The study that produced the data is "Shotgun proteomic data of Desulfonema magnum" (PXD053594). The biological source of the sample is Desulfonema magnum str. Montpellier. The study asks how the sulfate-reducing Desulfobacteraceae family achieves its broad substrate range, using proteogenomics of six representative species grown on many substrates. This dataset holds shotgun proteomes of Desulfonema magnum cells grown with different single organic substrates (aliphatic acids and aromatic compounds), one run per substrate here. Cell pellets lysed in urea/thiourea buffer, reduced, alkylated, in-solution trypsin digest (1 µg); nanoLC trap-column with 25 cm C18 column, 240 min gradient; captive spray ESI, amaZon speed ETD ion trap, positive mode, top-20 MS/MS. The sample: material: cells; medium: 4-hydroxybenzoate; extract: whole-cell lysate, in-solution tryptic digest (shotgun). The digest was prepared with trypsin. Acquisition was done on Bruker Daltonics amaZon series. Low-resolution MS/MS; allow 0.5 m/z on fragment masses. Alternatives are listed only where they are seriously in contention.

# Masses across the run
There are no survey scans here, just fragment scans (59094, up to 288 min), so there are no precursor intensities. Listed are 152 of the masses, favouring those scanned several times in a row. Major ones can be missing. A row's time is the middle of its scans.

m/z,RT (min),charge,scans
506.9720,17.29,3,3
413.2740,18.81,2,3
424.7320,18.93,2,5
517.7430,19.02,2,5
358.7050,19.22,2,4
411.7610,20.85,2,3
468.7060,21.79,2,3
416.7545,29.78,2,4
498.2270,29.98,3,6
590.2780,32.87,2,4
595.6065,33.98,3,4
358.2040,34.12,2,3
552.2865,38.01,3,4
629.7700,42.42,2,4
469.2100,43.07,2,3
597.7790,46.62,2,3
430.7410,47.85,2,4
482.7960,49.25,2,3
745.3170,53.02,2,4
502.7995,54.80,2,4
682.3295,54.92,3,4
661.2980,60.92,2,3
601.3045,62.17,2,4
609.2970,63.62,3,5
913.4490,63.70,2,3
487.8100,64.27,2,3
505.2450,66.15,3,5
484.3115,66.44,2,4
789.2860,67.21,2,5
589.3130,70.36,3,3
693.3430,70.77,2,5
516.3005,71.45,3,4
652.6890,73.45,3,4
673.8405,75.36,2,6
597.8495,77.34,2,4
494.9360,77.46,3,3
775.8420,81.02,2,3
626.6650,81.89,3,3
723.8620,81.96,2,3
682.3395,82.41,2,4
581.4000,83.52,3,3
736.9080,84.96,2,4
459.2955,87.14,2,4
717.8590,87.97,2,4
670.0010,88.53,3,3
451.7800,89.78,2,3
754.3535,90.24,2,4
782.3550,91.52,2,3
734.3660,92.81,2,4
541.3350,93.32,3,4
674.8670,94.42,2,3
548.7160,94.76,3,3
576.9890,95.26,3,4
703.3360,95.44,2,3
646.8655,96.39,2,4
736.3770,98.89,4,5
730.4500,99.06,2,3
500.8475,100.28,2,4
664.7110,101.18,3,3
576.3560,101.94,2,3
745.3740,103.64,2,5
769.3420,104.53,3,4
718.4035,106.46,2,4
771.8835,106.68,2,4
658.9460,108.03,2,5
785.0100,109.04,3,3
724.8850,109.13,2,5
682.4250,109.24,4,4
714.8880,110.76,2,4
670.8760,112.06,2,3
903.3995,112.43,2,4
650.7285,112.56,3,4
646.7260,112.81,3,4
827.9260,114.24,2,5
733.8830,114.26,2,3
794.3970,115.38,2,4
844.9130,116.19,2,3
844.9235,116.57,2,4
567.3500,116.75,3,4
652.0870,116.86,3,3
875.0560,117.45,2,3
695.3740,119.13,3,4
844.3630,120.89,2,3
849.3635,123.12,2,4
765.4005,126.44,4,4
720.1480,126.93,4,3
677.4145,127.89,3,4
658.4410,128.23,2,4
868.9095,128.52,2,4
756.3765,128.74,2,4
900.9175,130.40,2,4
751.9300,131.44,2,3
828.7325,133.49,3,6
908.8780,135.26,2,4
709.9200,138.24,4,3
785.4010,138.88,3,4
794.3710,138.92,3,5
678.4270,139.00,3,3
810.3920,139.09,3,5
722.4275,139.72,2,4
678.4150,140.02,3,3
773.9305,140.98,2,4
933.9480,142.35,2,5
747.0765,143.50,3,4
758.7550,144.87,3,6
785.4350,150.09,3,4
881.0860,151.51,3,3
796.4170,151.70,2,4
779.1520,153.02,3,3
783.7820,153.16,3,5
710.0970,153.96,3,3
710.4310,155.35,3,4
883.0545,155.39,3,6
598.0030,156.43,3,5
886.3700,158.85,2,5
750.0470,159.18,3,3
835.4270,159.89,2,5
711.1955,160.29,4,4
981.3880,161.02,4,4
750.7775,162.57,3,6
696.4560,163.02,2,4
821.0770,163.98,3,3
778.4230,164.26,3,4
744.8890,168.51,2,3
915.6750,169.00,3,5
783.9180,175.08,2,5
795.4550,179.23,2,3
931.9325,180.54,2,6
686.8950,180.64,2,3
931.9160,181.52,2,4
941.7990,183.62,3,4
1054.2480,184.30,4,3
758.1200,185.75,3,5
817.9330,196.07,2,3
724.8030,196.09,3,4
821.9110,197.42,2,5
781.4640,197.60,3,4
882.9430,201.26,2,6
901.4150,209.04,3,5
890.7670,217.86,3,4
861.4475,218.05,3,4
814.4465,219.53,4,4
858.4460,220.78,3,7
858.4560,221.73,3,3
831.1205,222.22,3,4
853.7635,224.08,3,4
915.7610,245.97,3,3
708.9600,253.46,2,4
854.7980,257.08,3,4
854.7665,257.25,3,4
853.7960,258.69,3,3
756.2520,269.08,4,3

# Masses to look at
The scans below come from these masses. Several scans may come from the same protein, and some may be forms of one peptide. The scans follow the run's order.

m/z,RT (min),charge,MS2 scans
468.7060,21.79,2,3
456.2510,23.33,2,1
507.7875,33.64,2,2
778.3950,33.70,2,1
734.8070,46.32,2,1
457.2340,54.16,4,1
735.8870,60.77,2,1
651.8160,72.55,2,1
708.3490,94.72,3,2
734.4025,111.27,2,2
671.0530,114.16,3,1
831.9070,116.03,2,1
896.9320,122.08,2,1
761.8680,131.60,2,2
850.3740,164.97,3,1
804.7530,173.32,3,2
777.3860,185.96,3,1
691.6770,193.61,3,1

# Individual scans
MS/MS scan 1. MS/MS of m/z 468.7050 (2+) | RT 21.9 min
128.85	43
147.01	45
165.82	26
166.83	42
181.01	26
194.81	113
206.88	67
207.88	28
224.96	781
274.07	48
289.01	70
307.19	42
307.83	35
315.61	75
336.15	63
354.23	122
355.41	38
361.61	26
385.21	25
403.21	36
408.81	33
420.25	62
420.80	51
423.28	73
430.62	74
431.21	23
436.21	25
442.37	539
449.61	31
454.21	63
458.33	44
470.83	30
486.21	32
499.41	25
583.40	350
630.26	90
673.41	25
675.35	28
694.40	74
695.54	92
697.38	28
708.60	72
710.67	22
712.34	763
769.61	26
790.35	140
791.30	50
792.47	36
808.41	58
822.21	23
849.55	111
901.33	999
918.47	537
Best candidate: SHEYLC[+57.0215]K (confidence 0.99)
Peaks accounted for:
- 147.01: y1
- 224.96: b2
- 307.19: y2
- 336.15: b3-H2O
- 354.23: b3
- 355.41: b3 M+1
- 403.21: y3-NH3
- 420.25: y3
- 583.40: y4
- 630.26: b5
- 694.40: y5-H2O
- 712.34: y5
- 790.35: b6
- 791.30: b6 M+1
- 849.55: y6

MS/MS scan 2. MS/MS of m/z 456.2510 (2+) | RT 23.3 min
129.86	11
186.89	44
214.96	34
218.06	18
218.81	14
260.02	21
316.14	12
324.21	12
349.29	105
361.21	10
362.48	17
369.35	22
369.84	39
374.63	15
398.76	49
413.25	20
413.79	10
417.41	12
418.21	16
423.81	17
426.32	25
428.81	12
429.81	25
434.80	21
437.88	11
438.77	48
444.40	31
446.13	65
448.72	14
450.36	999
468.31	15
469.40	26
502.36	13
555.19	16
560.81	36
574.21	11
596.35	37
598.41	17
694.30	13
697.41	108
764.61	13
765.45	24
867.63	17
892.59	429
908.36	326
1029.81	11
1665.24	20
Best candidate: DVTQHIAK (confidence 0.90)
Peaks accounted for:
- 186.89: a2
- 214.96: b2
- 349.29: y6++
- 398.76: y7++
- 426.32: b4-H2O
- 444.40: b4
- 596.35: y5
- 697.41: y6
- 765.45: b7

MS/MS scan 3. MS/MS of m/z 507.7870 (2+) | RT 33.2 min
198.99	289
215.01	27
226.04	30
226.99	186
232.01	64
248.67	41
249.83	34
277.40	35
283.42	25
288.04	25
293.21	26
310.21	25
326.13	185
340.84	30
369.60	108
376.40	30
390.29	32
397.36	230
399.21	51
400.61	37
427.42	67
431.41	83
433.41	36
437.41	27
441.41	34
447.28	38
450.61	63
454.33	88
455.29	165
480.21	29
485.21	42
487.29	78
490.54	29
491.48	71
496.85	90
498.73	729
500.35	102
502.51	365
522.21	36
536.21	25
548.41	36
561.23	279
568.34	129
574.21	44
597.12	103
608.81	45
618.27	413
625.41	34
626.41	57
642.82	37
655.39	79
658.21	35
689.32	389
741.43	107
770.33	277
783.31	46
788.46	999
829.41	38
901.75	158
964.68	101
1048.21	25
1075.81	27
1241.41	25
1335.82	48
Best candidate: IIVAGGGGGTGR (confidence 0.99)
Peaks accounted for:
- 198.99: a2
- 215.01: y2-NH3
- 226.99: b2
- 232.01: y2
- 326.13: b3
- 390.29: y4
- 397.36: b4
- 447.28: y5
- 454.33: b5
- 487.29: y6-NH3
- 498.73: p-H2O++
- 561.23: y7
- 568.34: b7
- 618.27: y8
- 625.41: b8
- 689.32: y9
- 770.33: y10-H2O
- 783.31: b10
- 788.46: y10
- 901.75: y11

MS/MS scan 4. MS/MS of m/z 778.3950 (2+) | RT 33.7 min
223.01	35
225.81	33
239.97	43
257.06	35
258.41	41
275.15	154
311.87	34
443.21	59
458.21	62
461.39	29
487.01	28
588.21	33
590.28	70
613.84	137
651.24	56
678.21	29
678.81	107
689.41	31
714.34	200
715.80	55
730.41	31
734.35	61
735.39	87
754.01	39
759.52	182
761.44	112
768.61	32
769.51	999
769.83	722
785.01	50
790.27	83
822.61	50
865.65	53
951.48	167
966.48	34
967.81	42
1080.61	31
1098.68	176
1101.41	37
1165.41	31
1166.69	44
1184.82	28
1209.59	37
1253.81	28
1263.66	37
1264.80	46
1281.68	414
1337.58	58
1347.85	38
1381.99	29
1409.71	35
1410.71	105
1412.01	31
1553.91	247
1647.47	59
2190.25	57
Best candidate: VTEKFEMTEADKK (confidence 0.99)
Peaks accounted for:
- 257.06: y2-H2O
- 275.15: y2
- 443.21: y4-H2O
- 458.21: b4
- 461.39: y4
- 588.21: b5-NH3
- 590.28: y5
- 613.84: y10++
- 678.81: y11++
- 734.35: b6
- 769.51: p-H2O++
- 865.65: b7
- 951.48: y8
- 966.48: b8
- 1080.61: y9-H2O
- 1098.68: y9
- 1166.69: b10
- 1209.59: y10-NH3
- 1263.66: b11-H2O
- 1281.68: b11
- 1337.58: y11-H2O
- 1409.71: b12

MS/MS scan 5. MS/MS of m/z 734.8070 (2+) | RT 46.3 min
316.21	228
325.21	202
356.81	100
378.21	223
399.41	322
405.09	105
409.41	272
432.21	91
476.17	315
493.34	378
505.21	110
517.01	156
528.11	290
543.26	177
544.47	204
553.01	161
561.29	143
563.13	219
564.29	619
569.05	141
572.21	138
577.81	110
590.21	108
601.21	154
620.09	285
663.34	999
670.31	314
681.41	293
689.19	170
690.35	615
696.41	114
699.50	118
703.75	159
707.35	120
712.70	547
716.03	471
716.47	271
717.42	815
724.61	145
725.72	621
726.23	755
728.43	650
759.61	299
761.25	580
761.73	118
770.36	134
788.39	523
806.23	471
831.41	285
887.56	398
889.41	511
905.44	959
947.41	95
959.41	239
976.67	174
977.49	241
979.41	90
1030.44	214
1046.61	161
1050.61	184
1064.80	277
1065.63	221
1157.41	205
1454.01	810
Best candidate: C[+57.0215]DESAGSVVADC[+57.0215]AK (confidence 0.99)
Peaks accounted for:
- 378.21: y3
- 405.09: b3
- 493.34: y4
- 563.13: b5
- 564.29: y5
- 620.09: b6
- 663.34: y6
- 689.19: b7-H2O
- 707.35: b7
- 726.23: p-H2O++
- 788.39: b8-H2O
- 806.23: b8
- 831.41: y8-H2O
- 905.44: b9
- 959.41: y10-H2O or b10-NH3
- 977.49: y10
- 1046.61: y11-H2O

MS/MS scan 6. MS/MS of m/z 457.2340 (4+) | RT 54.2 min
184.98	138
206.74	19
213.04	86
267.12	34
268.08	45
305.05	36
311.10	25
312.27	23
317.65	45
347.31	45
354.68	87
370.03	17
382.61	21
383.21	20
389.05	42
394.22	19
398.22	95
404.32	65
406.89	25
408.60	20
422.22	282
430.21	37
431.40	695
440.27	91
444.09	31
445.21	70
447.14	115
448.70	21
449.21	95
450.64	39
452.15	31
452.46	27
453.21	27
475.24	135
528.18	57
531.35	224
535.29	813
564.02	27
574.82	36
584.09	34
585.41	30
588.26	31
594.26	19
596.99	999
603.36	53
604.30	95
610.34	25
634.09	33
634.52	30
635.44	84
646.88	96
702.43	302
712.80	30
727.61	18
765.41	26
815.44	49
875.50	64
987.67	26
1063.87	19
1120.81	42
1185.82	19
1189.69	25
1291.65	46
Best candidate: IAKDDHPGVQMVMEQK (confidence 0.90)
Peaks accounted for:
- 184.98: b2
- 317.65: y5++
- 354.68: b10+++
- 383.21: y6++
- 398.22: b11+++
- 404.32: y3
- 431.40: b12+++
- 447.14: y7++
- 475.24: b13+++
- 531.35: b10++
- 535.29: y4
- 596.99: b11++
- 765.41: y6
- 875.50: y7-H2O
- 1291.65: b12

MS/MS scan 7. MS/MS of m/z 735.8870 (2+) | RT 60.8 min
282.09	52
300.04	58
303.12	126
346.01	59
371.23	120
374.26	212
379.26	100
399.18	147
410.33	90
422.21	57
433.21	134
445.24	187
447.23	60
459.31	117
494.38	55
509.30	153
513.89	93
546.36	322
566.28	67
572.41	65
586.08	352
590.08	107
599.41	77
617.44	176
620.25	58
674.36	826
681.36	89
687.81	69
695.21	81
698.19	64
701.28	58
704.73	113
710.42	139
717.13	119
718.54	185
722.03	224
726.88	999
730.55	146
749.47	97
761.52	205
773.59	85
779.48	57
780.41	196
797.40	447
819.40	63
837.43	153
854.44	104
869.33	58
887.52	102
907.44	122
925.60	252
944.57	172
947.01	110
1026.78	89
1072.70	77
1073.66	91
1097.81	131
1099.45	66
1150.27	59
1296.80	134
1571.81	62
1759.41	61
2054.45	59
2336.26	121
Best candidate: VTVVGAGNVGATAAQR (confidence 0.99)
Peaks accounted for:
- 282.09: b3-H2O
- 300.04: b3
- 303.12: y2
- 371.23: a4
- 374.26: y3
- 399.18: b4
- 445.24: y4
- 509.30: b6-H2O
- 546.36: y5
- 566.28: b7-H2O
- 586.08: y13++
- 599.41: y6-H2O
- 617.44: y6
- 674.36: y7
- 681.36: b8-NH3
- 698.19: b8
- 726.88: p-H2O++
- 773.59: y8
- 779.48: b9-H2O
- 780.41: b9-NH3
- 797.40: b9
- 837.43: b10-NH3
- 854.44: b10
- 869.33: y9-H2O
- 887.52: y9
- 907.44: b11-H2O
- 925.60: b11
- 944.57: y10
- 1026.78: b12
- 1072.70: y12
- 1097.81: b13
- 1296.80: b15

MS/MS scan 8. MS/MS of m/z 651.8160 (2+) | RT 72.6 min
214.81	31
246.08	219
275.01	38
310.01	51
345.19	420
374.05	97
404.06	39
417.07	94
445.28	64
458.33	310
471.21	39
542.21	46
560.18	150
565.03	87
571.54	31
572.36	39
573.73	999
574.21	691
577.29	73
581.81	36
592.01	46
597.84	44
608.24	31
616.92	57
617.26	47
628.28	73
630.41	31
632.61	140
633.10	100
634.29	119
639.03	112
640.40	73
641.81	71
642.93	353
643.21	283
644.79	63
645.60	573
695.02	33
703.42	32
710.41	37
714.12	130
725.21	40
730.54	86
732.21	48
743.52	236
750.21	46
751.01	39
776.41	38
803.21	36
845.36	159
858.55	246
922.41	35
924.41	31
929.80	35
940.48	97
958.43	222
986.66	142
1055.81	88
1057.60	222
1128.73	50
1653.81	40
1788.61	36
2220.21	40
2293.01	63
Best candidate: GVC[+57.0215]GADGDIIVAR (confidence 0.99)
Peaks accounted for:
- 246.08: y2
- 345.19: y3
- 374.05: b4
- 417.07: a5
- 445.28: b5
- 458.33: y4
- 542.21: b6-H2O
- 560.18: b6
- 565.03: y11-H2O++
- 571.54: y5
- 573.73: y11++
- 617.26: b7
- 642.93: p-H2O++
- 714.12: b8-H2O
- 732.21: b8
- 743.52: y7
- 845.36: b9
- 858.55: y8
- 940.48: b10-H2O
- 958.43: b10
- 986.66: y10
- 1057.60: b11

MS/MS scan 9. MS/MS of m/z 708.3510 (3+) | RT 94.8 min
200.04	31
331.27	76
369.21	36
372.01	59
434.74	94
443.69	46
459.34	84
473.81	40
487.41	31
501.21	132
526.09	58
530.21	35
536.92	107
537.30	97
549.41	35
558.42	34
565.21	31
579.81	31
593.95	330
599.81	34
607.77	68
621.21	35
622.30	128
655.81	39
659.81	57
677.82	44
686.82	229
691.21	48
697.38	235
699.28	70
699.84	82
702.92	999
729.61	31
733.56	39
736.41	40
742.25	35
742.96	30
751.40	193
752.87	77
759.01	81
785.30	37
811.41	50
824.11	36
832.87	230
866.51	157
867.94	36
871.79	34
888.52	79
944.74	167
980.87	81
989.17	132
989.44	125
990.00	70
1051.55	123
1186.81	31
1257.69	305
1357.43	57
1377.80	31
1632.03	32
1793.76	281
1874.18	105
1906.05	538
Best candidate: RPLIYAATDANADEYGAIAK (confidence 0.99)
Peaks accounted for:
- 331.27: y3
- 459.34: y5
- 501.21: b9++
- 536.92: b10++
- 593.95: b11++
- 622.30: y6
- 677.82: b13-H2O++
- 686.82: b13++
- 733.56: y7-H2O
- 751.40: y7
- 824.11: b15-H2O++
- 832.87: b15++
- 866.51: y8
- 944.74: b18-H2O++
- 989.17: b19++
- 1051.55: y10
- 1186.81: b11
- 1257.69: b12
- 1906.05: b18

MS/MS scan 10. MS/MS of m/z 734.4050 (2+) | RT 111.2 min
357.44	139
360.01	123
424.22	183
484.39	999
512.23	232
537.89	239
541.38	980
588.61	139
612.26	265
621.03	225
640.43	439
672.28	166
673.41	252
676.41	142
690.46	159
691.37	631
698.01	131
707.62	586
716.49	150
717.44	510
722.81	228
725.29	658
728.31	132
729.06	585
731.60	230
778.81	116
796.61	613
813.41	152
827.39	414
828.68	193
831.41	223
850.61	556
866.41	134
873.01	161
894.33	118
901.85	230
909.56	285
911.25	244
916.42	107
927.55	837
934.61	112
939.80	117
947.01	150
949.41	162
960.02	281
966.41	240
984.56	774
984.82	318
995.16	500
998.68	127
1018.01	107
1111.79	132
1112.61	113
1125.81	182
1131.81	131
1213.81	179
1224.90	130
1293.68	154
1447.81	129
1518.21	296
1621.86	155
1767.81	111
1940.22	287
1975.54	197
Best candidate: NEILSDGVVGPIVR (confidence 0.99)
Peaks accounted for:
- 484.39: y4
- 541.38: y5
- 640.43: y6
- 672.28: b6
- 725.29: p-H2O++
- 796.61: y8
- 909.56: b9-H2O
- 927.55: b9
- 984.56: b10
- 998.68: y10
- 1111.79: y11
- 1112.61: y11 M+1
- 1224.90: y12
- 1293.68: b13

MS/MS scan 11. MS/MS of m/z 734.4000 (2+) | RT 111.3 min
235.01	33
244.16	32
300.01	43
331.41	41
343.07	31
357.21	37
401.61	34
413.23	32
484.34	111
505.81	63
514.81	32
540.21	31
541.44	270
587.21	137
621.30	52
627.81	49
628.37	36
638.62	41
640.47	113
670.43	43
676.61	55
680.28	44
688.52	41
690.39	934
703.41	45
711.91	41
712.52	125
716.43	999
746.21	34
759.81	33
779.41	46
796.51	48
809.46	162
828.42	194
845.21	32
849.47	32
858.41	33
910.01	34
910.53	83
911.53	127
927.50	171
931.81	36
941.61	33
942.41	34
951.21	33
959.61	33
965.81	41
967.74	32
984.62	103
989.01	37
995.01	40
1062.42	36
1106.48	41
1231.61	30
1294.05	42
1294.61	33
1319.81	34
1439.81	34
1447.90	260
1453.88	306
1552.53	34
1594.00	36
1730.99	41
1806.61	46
The same precursor as scan 10 and at about the same time. The peaks in common include scan 10's b9, b10, y4, y5, y6 and y8.
Best candidate: NEILSDGVVGPIVR (confidence 0.99)
Peaks accounted for:
- 244.16: b2
- 357.21: b3
- 484.34: y4
- 540.21: b5-NH3
- 541.44: y5
- 640.47: y6
- 779.41: y8-NH3
- 796.51: y8
- 828.42: b8
- 910.53: b9-NH3
- 911.53: y9
- 927.50: b9
- 984.62: b10

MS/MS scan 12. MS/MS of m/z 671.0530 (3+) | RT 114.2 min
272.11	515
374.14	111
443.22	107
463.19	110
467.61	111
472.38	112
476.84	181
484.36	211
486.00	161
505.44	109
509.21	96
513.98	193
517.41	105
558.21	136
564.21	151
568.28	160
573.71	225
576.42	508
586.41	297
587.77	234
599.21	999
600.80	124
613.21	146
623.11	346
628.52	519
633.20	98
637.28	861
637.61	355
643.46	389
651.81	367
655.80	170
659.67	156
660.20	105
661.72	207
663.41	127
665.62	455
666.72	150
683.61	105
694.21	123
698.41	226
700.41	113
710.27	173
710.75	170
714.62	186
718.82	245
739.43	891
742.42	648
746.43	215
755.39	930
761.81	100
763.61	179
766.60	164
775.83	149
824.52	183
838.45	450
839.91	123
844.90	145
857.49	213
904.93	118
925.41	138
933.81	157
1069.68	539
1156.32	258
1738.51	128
Best candidate: RQLEVLVSDQARLQAER (confidence 0.55); or another sequence or form (confidence 0.45)
Peaks accounted for:
- 463.19: b8++
- 509.21: b4-H2O
- 587.77: y10++
- 613.21: b16+++ or y16-H2O+++
- 637.28: y11++
- 698.41: b12++
- 739.43: b6
- 755.39: b13++
- 838.45: b7
- 925.41: b8

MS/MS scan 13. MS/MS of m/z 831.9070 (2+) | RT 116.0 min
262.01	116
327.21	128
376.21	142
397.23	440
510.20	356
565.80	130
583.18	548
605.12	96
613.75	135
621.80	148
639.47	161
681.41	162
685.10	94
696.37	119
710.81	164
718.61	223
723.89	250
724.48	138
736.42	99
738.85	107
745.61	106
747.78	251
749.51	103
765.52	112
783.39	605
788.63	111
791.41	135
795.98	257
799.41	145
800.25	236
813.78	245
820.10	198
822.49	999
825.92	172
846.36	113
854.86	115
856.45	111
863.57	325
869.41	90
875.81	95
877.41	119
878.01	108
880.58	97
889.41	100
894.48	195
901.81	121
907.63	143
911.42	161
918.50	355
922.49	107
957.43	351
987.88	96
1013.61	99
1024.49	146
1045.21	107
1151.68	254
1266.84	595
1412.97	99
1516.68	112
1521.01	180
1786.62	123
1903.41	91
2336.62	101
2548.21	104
Best candidate: APNINELQSLADYSK (confidence 0.99)
Peaks accounted for:
- 397.23: y3
- 510.20: b5
- 583.18: y5
- 639.47: b6
- 696.37: y6
- 724.48: a7
- 738.85: y13-H2O++
- 747.78: y13++
- 765.52: y7-H2O
- 783.39: y7
- 822.49: p-H2O++
- 863.57: b8-NH3
- 880.58: b8
- 894.48: y8-NH3
- 911.42: y8
- 1024.49: y9
- 1151.68: b11
- 1266.84: b12
- 1516.68: b14

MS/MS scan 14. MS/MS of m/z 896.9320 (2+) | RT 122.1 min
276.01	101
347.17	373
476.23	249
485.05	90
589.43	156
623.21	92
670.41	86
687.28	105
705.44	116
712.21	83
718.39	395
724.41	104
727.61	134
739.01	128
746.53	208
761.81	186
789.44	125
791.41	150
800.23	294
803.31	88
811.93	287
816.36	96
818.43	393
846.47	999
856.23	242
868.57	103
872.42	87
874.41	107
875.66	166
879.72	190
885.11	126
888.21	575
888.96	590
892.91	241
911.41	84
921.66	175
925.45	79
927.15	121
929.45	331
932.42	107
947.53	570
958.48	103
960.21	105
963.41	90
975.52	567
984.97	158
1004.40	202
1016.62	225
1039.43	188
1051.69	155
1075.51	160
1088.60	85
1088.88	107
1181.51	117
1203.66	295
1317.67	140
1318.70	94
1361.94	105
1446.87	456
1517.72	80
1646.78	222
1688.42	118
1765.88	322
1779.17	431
Best candidate: GLTC[+57.0215]C[+57.0215]LLEGAELEAEK (confidence 0.99)
Peaks accounted for:
- 347.17: y3
- 476.23: y4
- 589.43: y5
- 687.28: b6-H2O
- 705.44: b6
- 718.39: y6
- 789.44: y7
- 811.93: y14++
- 818.43: b7
- 846.47: y8
- 868.57: y15++
- 888.21: p-H2O++
- 929.45: b8-H2O
- 947.53: b8
- 958.48: y9-NH3
- 975.52: y9
- 1004.40: b9
- 1075.51: b10
- 1088.60: y10
- 1317.67: b12
- 1318.70: b12 M+1
- 1446.87: b13
- 1517.72: b14
- 1646.78: b15

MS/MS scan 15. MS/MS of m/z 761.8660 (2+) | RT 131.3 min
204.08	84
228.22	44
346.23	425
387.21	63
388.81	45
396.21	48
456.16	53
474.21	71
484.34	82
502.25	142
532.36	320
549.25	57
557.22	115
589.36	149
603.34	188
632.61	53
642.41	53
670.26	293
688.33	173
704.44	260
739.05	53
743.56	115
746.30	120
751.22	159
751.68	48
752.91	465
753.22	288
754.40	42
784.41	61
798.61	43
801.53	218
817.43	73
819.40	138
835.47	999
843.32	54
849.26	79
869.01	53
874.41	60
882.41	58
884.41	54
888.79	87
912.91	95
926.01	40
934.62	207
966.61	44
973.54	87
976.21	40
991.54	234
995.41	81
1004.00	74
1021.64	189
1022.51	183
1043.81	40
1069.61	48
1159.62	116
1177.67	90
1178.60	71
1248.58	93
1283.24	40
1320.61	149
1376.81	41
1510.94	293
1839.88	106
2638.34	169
Best candidate: DSEGLSVMTAWAAGK (confidence 0.99)
Peaks accounted for:
- 204.08: y2
- 346.23: y4
- 474.21: a5
- 484.34: b5-H2O
- 502.25: b5
- 532.36: y5
- 589.36: b6
- 603.34: y6
- 670.26: b7-H2O
- 688.33: b7
- 704.44: y7
- 752.91: p-H2O++
- 801.53: b8-H2O
- 817.43: y8-H2O
- 819.40: b8
- 835.47: y8
- 934.62: y9
- 973.54: b10-H2O
- 991.54: b10
- 1021.64: y10
- 1159.62: b11-H2O
- 1177.67: b11
- 1178.60: b11 M+1
- 1248.58: b12
- 1320.61: y13
- 1376.81: b14

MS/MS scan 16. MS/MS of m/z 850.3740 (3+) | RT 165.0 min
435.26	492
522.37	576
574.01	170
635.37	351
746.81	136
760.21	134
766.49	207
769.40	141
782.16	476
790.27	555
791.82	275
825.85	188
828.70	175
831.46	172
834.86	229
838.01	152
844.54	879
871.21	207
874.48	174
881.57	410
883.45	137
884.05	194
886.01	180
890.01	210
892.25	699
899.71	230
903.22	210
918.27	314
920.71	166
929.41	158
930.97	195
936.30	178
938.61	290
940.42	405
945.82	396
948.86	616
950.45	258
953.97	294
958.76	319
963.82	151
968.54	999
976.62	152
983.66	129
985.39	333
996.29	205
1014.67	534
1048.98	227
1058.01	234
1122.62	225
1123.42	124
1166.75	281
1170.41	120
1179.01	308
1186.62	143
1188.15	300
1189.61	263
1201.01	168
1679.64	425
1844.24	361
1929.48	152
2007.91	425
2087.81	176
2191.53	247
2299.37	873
Best candidate: TDDFTPHPDSFSYASDMLSFIR (confidence 0.90)
Peaks accounted for:
- 435.26: y3
- 522.37: y4
- 635.37: y5
- 746.81: b13-H2O++
- 766.49: y6
- 791.82: b14++
- 825.85: b15-H2O++
- 834.86: b15++
- 844.54: p-H2O+++
- 881.57: y7
- 883.45: b16-H2O++ or a8
- 892.25: b16++
- 948.86: b17-H2O++
- 950.45: y8-H2O
- 968.54: y8
- 976.62: y17-H2O++
- 985.39: y17++
- 1014.67: b18++
- 1048.98: b19-H2O++
- 1058.01: b19++
- 1122.62: b20-H2O++
- 1179.01: b21-H2O++
- 1188.15: b21++

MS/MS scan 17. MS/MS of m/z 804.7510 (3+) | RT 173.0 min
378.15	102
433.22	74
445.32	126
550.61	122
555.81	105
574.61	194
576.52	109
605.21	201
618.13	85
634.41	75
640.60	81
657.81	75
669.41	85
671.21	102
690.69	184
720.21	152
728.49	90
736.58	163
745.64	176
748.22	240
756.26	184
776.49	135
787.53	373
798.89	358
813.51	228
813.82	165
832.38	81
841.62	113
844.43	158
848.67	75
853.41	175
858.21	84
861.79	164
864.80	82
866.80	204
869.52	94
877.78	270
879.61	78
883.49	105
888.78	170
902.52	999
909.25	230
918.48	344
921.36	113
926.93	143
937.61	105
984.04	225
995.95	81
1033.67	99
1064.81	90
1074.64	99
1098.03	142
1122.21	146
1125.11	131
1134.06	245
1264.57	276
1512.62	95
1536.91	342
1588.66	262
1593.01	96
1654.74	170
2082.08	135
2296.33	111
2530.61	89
Best candidate: AVIPVHLFGQMADMDPIMDIAK (confidence 0.99)
Peaks accounted for:
- 690.69: b13++ or y6
- 748.22: y20+++
- 756.26: b14++
- 787.53: y7
- 798.89: p-H2O+++
- 813.51: b15++
- 853.41: b16-H2O++ or b16-NH3++
- 861.79: b16++
- 877.78: b8
- 902.52: y8
- 918.48: b17++
- 984.04: b18++
- 1033.67: y9
- 1098.03: b20++
- 1264.57: b12
- 2082.08: b19

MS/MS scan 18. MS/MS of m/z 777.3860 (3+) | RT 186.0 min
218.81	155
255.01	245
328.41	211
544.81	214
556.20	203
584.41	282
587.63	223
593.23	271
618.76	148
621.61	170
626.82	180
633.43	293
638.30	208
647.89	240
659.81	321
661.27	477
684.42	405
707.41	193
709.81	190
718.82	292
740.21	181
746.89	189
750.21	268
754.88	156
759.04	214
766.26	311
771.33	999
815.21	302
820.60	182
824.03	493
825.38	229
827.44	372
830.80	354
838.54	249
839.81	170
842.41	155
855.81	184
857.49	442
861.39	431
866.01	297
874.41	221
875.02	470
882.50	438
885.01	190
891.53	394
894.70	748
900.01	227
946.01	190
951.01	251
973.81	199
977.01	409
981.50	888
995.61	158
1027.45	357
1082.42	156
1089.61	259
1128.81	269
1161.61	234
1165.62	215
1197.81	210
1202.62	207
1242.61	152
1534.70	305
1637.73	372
Best candidate: EKGDLIMMGIGGFSPLTGFMTK (confidence 0.90)
Peaks accounted for:
- 544.81: b10++
- 584.41: y11-H2O++
- 638.30: b6-H2O
- 684.42: y6
- 709.81: b14-H2O++
- 718.82: b14++
- 815.21: b16-H2O++
- 824.03: b16++
- 874.41: b17++
- 894.70: y17++ or y8
- 951.01: y18++
- 981.50: y9
- 1128.81: y10
- 1202.62: b12
- 1242.61: y12

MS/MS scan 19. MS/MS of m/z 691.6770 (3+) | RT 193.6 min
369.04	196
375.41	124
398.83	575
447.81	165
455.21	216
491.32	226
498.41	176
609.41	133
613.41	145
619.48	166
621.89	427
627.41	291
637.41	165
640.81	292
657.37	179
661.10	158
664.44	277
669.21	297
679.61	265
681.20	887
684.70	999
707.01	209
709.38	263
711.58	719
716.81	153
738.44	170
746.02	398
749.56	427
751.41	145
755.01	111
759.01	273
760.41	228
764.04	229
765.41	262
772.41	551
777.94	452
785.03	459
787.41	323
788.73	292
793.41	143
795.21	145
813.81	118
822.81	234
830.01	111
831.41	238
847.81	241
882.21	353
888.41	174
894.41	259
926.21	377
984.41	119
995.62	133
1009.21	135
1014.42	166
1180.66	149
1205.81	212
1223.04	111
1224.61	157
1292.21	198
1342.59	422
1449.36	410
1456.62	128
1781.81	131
Best candidate: GDLIMMGIGGFSPLTGFMTK (confidence 0.90)
Peaks accounted for:
- 447.81: y8++
- 491.32: y9++
- 621.89: y12++
- 661.10: b6
- 707.01: y14++
- 746.02: b15++
- 765.41: b16-H2O++
- 772.41: y15++
- 831.41: b8
- 847.81: b17++
- 888.41: b9
- 894.41: y8 or y17++

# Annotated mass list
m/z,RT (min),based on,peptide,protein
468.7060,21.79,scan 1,SHEYLC[+57.0215]K,sat
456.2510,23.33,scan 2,DVTQHIAK,mdh2
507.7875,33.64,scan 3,IIVAGGGGGTGR,receptor protein-tyrosine kinase (A0A975BP15)
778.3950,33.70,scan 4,VTEKFEMTEADKK,sat
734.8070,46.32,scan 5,C[+57.0215]DESAGSVVADC[+57.0215]AK,receptor protein-tyrosine kinase (A0A975BP15)
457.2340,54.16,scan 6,IAKDDHPGVQMVMEQK,sat
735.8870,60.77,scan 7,VTVVGAGNVGATAAQR,mdh2
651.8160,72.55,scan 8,GVC[+57.0215]GADGDIIVAR,cooS
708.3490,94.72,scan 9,RPLIYAATDANADEYGAIAK,cdhE
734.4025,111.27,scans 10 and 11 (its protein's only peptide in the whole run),NEILSDGVVGPIVR,Peptidoglycan binding domain-containing protein (A0A975BVJ8) (rests on one peptide)
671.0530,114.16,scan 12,RQLEVLVSDQARLQAER (uncertain),-
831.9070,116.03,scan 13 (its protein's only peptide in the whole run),APNINELQSLADYSK,DUF1566 (A0A975BU58) (rests on one peptide)
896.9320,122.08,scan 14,GLTC[+57.0215]C[+57.0215]LLEGAELEAEK,sat
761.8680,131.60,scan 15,DSEGLSVMTAWAAGK,cdhE
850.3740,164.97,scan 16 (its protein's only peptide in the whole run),TDDFTPHPDSFSYASDMLSFIR,metF (rests on one peptide)
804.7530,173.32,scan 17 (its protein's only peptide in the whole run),AVIPVHLFGQMADMDPIMDIAK,DegT/DnrJ/EryC1/StrS aminotransferase domain-containing protein (A0A975BQX5) (rests on one peptide)
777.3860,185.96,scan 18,EKGDLIMMGIGGFSPLTGFMTK,sat
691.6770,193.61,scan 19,GDLIMMGIGGFSPLTGFMTK,sat

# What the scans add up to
- Scans 1, 4, 6, 14, 18 and 19: 6 peptides of sulfate adenylyltransferase (sat, A0A975BU56). These scans cover residues 12-27, 42-63, 119-131, 152-167 and 221-227 of its 424 residues.
- Scans 2 and 7: 2 peptides of Malate dehydrogenase (mdh2, A0A975BR22). These scans cover residues 5-20 and 101-108 of its 310 residues.
- Scans 3 and 5: 2 peptides of receptor protein-tyrosine kinase (dnm_051250, A0A975BP15). These scans cover residues 540-553 and 1334-1345 of its 1462 residues.
- Scans 9 and 15: 2 peptides of Acetyl-CoA decarbonylase/synthase complex, subunit gamma (cdhE, A0A975BHJ2). These scans cover residues 179-198 and 369-383 of its 446 residues.